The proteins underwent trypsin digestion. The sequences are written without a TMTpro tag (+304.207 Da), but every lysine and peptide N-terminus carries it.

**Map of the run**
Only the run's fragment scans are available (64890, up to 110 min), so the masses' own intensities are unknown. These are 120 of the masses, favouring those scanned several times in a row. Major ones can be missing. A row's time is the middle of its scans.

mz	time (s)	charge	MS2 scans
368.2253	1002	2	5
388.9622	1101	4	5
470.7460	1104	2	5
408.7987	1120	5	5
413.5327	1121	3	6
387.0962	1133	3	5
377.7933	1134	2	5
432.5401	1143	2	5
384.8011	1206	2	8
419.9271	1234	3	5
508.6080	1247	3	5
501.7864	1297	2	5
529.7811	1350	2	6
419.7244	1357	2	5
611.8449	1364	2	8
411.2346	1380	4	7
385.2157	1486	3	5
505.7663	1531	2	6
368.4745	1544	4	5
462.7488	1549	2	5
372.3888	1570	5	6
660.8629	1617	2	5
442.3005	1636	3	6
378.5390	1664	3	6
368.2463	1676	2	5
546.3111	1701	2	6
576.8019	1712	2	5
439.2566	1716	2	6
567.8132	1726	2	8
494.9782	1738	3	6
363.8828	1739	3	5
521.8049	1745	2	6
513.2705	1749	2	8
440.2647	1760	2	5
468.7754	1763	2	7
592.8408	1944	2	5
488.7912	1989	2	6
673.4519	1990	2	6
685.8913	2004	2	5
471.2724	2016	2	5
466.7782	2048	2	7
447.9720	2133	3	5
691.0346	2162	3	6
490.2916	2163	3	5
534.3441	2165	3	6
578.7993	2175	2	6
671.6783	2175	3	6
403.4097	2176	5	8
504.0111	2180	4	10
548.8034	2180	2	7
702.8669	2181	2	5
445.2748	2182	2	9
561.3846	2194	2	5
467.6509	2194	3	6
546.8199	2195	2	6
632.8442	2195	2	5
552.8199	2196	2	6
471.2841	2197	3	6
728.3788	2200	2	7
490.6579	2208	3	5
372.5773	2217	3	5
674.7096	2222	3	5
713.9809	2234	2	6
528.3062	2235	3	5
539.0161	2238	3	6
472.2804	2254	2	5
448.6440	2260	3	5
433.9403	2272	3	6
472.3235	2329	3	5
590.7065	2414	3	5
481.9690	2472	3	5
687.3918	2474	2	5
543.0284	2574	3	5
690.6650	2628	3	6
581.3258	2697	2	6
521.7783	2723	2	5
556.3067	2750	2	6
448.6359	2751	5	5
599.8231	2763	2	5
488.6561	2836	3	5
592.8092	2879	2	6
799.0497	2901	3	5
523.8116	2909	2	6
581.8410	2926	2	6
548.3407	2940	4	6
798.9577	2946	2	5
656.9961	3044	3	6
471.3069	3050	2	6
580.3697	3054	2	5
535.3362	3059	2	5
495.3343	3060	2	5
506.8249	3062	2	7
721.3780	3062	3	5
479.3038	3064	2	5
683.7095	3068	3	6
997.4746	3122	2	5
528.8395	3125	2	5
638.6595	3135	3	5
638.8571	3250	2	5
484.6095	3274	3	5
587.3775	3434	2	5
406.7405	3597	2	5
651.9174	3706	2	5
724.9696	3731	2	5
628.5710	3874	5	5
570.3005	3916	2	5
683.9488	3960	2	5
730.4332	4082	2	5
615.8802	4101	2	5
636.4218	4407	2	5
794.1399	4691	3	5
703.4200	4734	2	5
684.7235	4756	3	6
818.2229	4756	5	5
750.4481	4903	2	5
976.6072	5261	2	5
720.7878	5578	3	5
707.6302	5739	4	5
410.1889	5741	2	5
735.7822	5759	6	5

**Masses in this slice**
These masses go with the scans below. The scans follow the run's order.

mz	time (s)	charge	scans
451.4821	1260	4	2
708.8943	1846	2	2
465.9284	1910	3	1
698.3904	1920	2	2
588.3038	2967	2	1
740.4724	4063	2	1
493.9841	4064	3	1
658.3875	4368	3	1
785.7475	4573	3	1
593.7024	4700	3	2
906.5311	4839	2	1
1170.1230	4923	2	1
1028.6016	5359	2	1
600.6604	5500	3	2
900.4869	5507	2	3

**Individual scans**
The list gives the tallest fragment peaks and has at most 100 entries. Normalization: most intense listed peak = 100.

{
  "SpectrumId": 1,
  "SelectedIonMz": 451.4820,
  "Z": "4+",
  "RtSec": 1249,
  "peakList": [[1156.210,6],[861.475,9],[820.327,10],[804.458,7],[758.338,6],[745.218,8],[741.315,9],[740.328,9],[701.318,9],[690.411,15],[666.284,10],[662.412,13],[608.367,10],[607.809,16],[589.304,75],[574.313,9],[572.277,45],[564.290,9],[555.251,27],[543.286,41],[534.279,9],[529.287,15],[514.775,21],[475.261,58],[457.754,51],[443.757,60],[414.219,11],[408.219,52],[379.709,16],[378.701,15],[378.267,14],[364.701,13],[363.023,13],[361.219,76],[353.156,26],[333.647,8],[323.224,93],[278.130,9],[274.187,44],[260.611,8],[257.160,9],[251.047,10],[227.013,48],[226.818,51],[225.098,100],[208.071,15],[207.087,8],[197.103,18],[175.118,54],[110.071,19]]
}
Ion assignments:
y1 +R: 175.118
y2 +V: 274.187
y3 +S: 361.219
y4 +N: 475.261
y5 +N: 589.304
b4++: 379.709
b5++ +G: 408.219
b6++ +V: 457.754
b7++ +N: 514.775
b8++ +G: 543.286
b9++ +E: 607.809
y2-NH3: 257.160
y5-NH3: 572.277
y6-NH3: 701.318
y7-NH3: 758.338
b8-H2O++: 534.279
imm. H: 110.071
Sequence: SHQTGVNGENNSVR
Match probability: 99%

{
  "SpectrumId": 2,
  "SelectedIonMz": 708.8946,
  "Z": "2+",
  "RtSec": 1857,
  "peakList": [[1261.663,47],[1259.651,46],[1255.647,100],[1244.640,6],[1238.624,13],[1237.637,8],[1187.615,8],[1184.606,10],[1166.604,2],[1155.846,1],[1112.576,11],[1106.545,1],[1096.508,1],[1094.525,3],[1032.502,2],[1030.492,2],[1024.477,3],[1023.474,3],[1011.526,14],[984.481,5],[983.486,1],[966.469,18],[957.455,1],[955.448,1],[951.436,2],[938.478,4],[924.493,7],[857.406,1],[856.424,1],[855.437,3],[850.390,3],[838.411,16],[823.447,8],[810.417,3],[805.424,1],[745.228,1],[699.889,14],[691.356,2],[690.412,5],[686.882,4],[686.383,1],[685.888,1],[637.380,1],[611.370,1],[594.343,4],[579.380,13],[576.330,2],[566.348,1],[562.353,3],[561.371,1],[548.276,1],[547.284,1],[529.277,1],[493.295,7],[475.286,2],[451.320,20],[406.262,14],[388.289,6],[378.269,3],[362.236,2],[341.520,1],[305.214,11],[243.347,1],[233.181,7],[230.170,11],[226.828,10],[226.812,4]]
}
Ion assignments:
y1 +K: 451.320
y2 +Q: 579.380
y4 +DE: 823.447
y5 +T: 924.493
y6 +S: 1011.526
b1 +T: 406.262
b2 +S: 493.295
b3 +T: 594.343
b5 +DE: 838.411
b6 +Q: 966.469
y2-H2O: 561.371
y2-NH3: 562.353
y3-H2O: 690.412
b2-H2O: 475.286
b3-H2O: 576.330
b4-H2O: 691.356
a1: 378.269
a3: 566.348
a5: 810.417
a6: 938.478
prec-H2O++: 699.889
cleaved tag: 305.214
Sequence: TSTDEQK
Match probability: 99%

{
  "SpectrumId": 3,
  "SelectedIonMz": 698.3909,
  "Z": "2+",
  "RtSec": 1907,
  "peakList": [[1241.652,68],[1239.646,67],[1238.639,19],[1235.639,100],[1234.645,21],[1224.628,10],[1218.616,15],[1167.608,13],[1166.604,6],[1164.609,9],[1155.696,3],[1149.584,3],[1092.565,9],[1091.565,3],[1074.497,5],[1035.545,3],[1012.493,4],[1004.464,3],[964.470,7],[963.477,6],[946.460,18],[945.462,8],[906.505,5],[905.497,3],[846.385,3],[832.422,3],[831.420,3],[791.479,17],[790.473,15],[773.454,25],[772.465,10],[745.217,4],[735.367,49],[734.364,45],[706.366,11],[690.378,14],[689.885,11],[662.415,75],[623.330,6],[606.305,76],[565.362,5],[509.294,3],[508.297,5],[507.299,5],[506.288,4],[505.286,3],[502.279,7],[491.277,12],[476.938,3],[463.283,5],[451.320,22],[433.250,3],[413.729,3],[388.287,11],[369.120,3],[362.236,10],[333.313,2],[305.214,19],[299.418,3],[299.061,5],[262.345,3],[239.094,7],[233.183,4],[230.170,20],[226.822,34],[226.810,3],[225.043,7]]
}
Ion assignments:
y1 +K: 451.320
y2 +N: 565.362
y3 +P: 662.415
y4 +Q: 790.473
y5 +D: 905.497
b1 +G: 362.236
b2 +E: 491.277
b3 +D: 606.305
b4 +Q: 734.364
b5 +P: 831.420
b6 +N: 945.462
y4-H2O: 772.465
y4-NH3: 773.454
a2: 463.283
a4: 706.366
cleaved tag: 305.214
Sequence: GEDQPNK
Match probability: 99%

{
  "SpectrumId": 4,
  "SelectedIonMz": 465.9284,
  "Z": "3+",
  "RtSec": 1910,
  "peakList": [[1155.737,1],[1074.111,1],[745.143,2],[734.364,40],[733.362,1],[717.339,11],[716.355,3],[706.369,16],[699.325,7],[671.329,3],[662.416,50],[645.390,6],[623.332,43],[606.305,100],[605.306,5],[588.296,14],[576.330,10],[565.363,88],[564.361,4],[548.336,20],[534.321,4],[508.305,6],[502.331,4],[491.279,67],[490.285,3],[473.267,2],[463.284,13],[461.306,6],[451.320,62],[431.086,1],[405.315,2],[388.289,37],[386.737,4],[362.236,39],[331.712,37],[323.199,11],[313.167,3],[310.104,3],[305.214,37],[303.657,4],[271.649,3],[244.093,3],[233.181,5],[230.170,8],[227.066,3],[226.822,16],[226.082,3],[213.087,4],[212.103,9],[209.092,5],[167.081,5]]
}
The same neutral mass as scan 3, in a different charge state and at about the same time. The peaks in common include that scan's b1, b2, b3, b4, y1, y2 and y3.
Ion assignments:
y1 +K: 451.320
y2 +N: 565.363
y3 +P: 662.416
y3++: 331.712
b1 +G: 362.236
b2 +E: 491.279
b3 +D: 606.305
b4 +Q: 734.364
y2-NH3: 548.336
y3-NH3: 645.390
y3-NH3++: 323.199
b2-H2O: 473.267
b3-H2O: 588.296
b4-H2O: 716.355
b4-NH3: 717.339
a2: 463.284
a4: 706.369
internal-PN: 212.103
internal-DQ: 244.093
cleaved tag: 305.214
Sequence: GEDQPNK
Match probability: 99%

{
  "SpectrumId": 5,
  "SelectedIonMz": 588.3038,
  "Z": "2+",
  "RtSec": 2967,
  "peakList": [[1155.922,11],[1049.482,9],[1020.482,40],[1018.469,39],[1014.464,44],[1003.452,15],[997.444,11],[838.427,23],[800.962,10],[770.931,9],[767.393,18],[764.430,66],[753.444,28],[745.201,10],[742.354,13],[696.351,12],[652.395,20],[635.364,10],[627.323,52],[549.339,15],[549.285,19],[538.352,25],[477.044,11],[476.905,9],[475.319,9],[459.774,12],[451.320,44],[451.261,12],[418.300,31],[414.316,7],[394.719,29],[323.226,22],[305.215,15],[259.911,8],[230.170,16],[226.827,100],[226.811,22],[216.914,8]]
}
Ion assignments:
y5: 627.323
y6 +D: 742.354
b2 +ED: 549.285
b3 +F: 696.351
b4 +A: 767.393
b5 +A: 838.427
cleaved tag: 305.215
Sequence: EDFAAYR
Match probability: 98%

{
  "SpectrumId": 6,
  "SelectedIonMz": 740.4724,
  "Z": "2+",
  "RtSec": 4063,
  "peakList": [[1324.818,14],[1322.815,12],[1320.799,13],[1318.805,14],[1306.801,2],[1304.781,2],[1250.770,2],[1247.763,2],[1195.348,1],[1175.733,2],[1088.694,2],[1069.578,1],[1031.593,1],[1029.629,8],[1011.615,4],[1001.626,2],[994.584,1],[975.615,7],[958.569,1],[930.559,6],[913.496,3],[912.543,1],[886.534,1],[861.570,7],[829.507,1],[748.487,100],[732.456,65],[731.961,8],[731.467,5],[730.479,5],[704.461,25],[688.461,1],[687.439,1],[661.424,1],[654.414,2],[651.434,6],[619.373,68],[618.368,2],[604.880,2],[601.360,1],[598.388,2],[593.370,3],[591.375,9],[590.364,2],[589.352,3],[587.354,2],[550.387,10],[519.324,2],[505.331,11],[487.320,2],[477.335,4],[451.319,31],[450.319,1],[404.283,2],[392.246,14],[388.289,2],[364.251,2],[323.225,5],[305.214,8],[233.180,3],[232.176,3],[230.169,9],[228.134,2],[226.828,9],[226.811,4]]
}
Ion assignments:
y1 +K: 451.319
y2 +V: 550.387
y3 +T: 651.434
y4 +P: 748.487
y5 +I: 861.570
y6 +N: 975.615
y7 +L: 1088.694
b1 +S: 392.246
b2 +L: 505.331
b3 +N: 619.373
b4 +I: 732.456
b5 +P: 829.507
b6 +T: 930.559
b7 +V: 1029.629
y4-H2O: 730.479
b2-H2O: 487.320
b3-H2O: 601.360
b6-H2O: 912.543
b7-H2O: 1011.615
a1: 364.251
a2: 477.335
a3: 591.375
a4: 704.461
a7: 1001.626
prec-H2O++: 731.467
prec-NH3++: 731.961
internal-LN: 228.134
cleaved tag: 305.214
Sequence: SLNIPTVK
Match probability: 99%

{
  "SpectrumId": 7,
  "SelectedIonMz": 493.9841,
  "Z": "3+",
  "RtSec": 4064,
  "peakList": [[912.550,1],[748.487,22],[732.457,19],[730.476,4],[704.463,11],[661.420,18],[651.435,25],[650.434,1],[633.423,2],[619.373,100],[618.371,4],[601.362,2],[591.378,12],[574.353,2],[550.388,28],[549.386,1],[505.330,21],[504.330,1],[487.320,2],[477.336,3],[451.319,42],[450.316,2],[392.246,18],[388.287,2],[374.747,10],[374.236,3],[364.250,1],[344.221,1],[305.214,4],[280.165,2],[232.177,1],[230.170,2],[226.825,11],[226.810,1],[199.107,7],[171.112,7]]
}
Same neutral mass as scan 6, at another charge and at about the same time. Shared peaks include scan 6's b1, b2, b3, b4, y1, y2, y3 and y4.
Ion assignments:
y1 +K: 451.319
y2 +V: 550.388
y3 +T: 651.435
y4 +P: 748.487
y4++: 374.747
b1 +S: 392.246
b2 +L: 505.330
b3 +N: 619.373
b4 +I: 732.457
y3-H2O: 633.423
y4-H2O: 730.476
b2-H2O: 487.320
b3-H2O: 601.362
b6-H2O: 912.550
a1: 364.250
a2: 477.336
a3: 591.378
a4: 704.463
internal-PT-CO: 171.112
internal-PT: 199.107
cleaved tag: 305.214
Sequence: SLNIPTVK
Match probability: 99%

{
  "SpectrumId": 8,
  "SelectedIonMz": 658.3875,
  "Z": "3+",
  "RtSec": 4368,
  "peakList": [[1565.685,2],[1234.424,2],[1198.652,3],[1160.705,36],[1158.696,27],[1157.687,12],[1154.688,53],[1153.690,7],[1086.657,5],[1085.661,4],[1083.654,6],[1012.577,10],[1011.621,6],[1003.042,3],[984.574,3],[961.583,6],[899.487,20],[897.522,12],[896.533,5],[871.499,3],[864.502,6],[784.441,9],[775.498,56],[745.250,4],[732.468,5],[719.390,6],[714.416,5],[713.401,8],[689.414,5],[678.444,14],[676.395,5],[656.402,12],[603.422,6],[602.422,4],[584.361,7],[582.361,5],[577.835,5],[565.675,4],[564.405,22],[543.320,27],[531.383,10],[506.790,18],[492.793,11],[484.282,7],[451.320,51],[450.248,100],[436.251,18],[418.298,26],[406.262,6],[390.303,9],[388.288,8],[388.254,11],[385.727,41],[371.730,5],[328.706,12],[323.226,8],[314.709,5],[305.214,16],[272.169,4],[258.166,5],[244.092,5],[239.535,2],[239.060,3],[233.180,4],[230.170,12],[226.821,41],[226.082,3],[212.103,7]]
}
Ion assignments:
y1 +K: 451.320
y2 +L: 564.405
y3 +N: 678.444
y4 +P: 775.498
y4++: 388.254
y5 +W: 961.583
y10++: 784.441
b1 +T: 406.262
b2 +H: 543.320
b3 +I: 656.402
b3++: 328.706
b4++ +N: 385.727
b5 +E: 899.487
b5++: 450.248
b6 +I: 1012.577
b6++: 506.790
b7 +W: 1198.652
a5: 871.499
a6: 984.574
internal-PN: 212.103
internal-NE-H2O: 226.082
internal-NE: 244.092
cleaved tag: 305.214
Sequence: THINEIWPNLK
Match probability: 99%

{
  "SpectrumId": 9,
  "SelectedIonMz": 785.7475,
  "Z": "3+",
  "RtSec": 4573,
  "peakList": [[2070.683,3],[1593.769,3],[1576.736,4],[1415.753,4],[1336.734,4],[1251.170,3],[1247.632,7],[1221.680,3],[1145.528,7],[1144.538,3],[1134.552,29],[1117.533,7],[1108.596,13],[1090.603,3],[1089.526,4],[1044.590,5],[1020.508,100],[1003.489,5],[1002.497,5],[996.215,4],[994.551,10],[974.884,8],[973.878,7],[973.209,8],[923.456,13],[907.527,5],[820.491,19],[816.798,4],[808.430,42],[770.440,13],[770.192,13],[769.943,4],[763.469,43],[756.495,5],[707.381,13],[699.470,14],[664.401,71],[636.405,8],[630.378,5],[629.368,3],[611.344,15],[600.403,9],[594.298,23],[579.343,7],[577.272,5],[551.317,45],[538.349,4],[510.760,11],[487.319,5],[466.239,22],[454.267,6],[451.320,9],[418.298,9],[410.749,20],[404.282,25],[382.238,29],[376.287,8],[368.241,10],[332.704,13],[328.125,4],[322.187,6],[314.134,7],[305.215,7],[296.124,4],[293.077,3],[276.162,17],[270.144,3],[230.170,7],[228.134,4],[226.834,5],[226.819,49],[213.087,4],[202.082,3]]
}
Ion assignments:
y2 +FR: 322.187
y4 +GS: 466.239
y5 +Q: 594.298
y6 +L: 707.381
y7 +T: 808.430
y8 +D: 923.456
y9 +P: 1020.508
y9++: 510.760
y10 +N: 1134.552
y11 +L: 1247.632
b1 +V: 404.282
b2 +M(ox): 551.317
b3 +L: 664.401
b4 +V: 763.469
b5 +G: 820.491
b6 +S: 907.527
b7 +S: 994.551
b8 +N: 1108.596
b9 +L: 1221.680
y5-NH3: 577.272
y9-H2O: 1002.497
y9-NH3: 1003.489
y10-NH3: 1117.533
b2-CH4SO: 487.319
b3-CH4SO: 600.403
b4-CH4SO: 699.470
b5-CH4SO: 756.495
b11-NH3: 1415.753
a1: 376.287
a3: 636.405
internal-SN: 202.082
internal-PD: 213.087
internal-NL: 228.134
internal-PDT-H2O: 296.124
internal-PDT: 314.134
cleaved tag: 305.215
Sequence: VM(ox)LVGSSNLNPDTLQGSFR
Match probability: 99%

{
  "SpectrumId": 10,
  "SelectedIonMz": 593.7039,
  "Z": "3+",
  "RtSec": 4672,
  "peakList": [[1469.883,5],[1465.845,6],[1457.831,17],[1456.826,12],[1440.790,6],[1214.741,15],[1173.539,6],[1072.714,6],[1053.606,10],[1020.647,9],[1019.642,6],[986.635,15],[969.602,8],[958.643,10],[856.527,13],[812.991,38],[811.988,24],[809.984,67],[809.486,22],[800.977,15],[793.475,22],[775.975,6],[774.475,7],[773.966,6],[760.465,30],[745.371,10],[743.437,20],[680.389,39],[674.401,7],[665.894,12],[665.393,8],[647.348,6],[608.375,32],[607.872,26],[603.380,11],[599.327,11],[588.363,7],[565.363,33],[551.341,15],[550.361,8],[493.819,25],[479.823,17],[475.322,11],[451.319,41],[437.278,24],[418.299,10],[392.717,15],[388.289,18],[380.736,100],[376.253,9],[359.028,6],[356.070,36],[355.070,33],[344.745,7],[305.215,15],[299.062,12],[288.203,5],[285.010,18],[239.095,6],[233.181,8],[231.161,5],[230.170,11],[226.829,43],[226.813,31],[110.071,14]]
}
Ion assignments:
y1 +K: 451.319
y2 +N: 565.363
y3 +D: 680.389
y4 +L: 793.475
y6 +LL: 1019.642
b1++ +R: 231.161
b4 +LAD: 760.465
b4++: 380.736
b5++ +L: 437.278
b6 +L: 986.635
b6++: 493.819
b7++ +L: 550.361
b8 +D: 1214.741
b8++: 607.872
b4-NH3: 743.437
b5-NH3: 856.527
b6-NH3: 969.602
a6: 958.643
cleaved tag: 305.215
b8++ isotope: 608.375
Sequence: RLADLLLDNK
Match probability: 99%

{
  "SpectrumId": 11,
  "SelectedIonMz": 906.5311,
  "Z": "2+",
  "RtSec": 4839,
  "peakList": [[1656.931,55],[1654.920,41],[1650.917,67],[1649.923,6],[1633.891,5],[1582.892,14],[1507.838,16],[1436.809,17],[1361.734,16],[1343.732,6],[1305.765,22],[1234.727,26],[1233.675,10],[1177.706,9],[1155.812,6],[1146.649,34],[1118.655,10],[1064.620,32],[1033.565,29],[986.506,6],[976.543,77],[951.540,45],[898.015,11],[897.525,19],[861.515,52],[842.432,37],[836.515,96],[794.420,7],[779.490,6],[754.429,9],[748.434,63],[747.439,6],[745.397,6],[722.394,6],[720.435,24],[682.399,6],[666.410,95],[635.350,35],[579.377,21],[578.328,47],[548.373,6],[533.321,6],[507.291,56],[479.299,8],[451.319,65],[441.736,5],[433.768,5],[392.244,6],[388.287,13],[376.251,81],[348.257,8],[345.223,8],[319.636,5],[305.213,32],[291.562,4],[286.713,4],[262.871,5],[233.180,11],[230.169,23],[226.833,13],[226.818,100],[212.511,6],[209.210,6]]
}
Ion assignments:
y1 +K: 451.319
y2 +Q: 579.377
y3 +S: 666.410
y4 +I: 779.490
y5 +G: 836.515
y6 +D: 951.540
y7 +I: 1064.620
y8 +L: 1177.706
y9 +G: 1234.727
y10 +A: 1305.765
y11 +M: 1436.809
b1 +A: 376.251
b2 +M: 507.291
b3 +A: 578.328
b4 +G: 635.350
b5 +L: 748.434
b6 +I: 861.515
b7 +D: 976.543
b8 +G: 1033.565
b9 +I: 1146.649
b10 +S: 1233.675
b11 +Q: 1361.734
b11-H2O: 1343.732
a1: 348.257
a2: 479.299
a5: 720.435
a9: 1118.655
prec-H2O++: 897.525
prec-NH3++: 898.015
cleaved tag: 305.213
Sequence: AMAGLIDGISQK
Match probability: 99%

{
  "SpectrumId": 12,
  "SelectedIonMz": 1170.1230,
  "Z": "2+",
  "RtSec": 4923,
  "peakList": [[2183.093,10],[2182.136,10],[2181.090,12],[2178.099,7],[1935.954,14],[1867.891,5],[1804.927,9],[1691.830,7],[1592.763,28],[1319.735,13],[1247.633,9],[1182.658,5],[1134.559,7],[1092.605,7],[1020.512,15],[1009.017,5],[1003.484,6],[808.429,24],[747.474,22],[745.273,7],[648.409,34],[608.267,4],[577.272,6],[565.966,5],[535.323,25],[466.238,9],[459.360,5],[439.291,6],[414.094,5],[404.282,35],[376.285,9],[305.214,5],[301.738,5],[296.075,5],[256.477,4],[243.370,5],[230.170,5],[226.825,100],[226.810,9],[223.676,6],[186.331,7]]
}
Relative to scan 9, this peptide measures about 15.99 Da lighter. The peaks in common include that scan's b1, y4, y7, y9, y10 and y11. Moved by the same mass: scan 9's b2 to 535.323, b3 to 648.409, b4 to 747.474, b8 to 1092.605.
Ion assignments:
y4: 466.238
y7 +TLQ: 808.429
y9 +PD: 1020.512
y10 +N: 1134.559
y11 +L: 1247.633
y15: 1592.763
y16 +V: 1691.830
y17 +L: 1804.927
y18 +M: 1935.954
b1 +V: 404.282
b2 +M: 535.323
b3 +L: 648.409
b4 +V: 747.474
b8: 1092.605
b10 +LN: 1319.735
y5-NH3: 577.272
y9-NH3: 1003.484
a1: 376.285
cleaved tag: 305.214
Sequence: VMLVGSSNLNPDTLQGSFR
Match probability: 99%

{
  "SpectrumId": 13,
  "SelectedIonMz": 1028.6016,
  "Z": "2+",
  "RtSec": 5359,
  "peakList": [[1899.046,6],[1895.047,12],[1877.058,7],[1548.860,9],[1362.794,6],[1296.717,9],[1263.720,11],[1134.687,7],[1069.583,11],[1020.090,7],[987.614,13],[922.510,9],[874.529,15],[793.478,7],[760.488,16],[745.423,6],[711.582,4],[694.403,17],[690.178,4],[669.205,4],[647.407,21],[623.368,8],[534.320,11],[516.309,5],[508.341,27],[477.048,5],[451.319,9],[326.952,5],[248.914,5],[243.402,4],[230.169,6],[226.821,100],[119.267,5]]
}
Ion assignments:
y1 +K: 451.319
y2 +G: 508.341
y3 +D: 623.368
y4 +A: 694.403
y5 +V: 793.478
y6 +E: 922.510
y7 +F: 1069.583
y9 +NL: 1296.717
b2 +TQ: 534.320
b3 +L: 647.407
b4 +I: 760.488
b5 +N: 874.529
b6 +L: 987.614
b7 +F: 1134.687
b8 +E: 1263.720
b9 +V: 1362.794
b11 +AD: 1548.860
b2-H2O: 516.309
prec-NH3++: 1020.090
Sequence: TQLINLFEVADGK
Match probability: 99%

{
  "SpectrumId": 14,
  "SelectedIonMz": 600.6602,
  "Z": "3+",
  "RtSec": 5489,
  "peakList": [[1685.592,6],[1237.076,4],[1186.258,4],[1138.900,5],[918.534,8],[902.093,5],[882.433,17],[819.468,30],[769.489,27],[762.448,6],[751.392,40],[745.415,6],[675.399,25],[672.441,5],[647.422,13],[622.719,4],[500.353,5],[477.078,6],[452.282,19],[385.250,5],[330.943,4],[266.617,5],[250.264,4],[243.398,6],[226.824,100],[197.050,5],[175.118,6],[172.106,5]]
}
Ion assignments:
y1 +R: 175.118
y4 +VLL: 500.353
y5 +F: 647.422
y6 +D: 762.448
y7 +G: 819.468
y8 +V: 918.534
b1 +F: 452.282
b4 +PSD: 751.392
b5 +M: 882.433
y6-NH3: 745.415
Sequence: FPSDMVGDFVLLR
Match probability: 99%

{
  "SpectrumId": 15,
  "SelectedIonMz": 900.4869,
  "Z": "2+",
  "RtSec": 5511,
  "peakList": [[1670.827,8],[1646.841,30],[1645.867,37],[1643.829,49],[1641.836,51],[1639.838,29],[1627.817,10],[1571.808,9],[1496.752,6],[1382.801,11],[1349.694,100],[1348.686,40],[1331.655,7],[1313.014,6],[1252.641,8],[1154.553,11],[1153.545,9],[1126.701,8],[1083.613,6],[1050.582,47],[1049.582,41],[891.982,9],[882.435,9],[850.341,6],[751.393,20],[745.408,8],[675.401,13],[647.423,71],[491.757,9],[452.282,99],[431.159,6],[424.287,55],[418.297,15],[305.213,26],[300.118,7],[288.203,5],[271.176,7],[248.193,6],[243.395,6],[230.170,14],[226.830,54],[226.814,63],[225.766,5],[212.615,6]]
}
Same neutral mass as scan 14, at another charge and at about the same time. Shared peaks include scan 14's b1, b4, b5 and y5.
Ion assignments:
y2 +LR: 288.203
y5 +FVL: 647.423
y9: 1049.582
y12 +PSD: 1348.686
b1 +F: 452.282
b4 +PSD: 751.393
b5 +M: 882.435
b8 +VGD: 1153.545
y2-NH3: 271.176
y12-NH3: 1331.655
a1: 424.287
internal-PSD: 300.118
internal-PSDM: 431.159
cleaved tag: 305.213
y9 isotope: 1050.582
b8 isotope: 1154.553
Sequence: FPSDMVGDFVLLR
Match probability: 90%

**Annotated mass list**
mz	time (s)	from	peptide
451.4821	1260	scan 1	SHQTGVNGENNSVR
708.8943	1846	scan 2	TSTDEQK
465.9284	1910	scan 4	GEDQPNK
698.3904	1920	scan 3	GEDQPNK
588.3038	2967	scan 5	EDFAAYR
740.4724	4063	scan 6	SLNIPTVK
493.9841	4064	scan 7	SLNIPTVK
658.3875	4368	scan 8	THINEIWPNLK
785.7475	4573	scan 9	VM(ox)LVGSSNLNPDTLQGSFR
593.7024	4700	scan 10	RLADLLLDNK
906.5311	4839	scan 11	AMAGLIDGISQK
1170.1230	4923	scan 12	VMLVGSSNLNPDTLQGSFR
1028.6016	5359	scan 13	TQLINLFEVADGK
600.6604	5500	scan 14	FPSDMVGDFVLLR
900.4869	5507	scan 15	FPSDMVGDFVLLR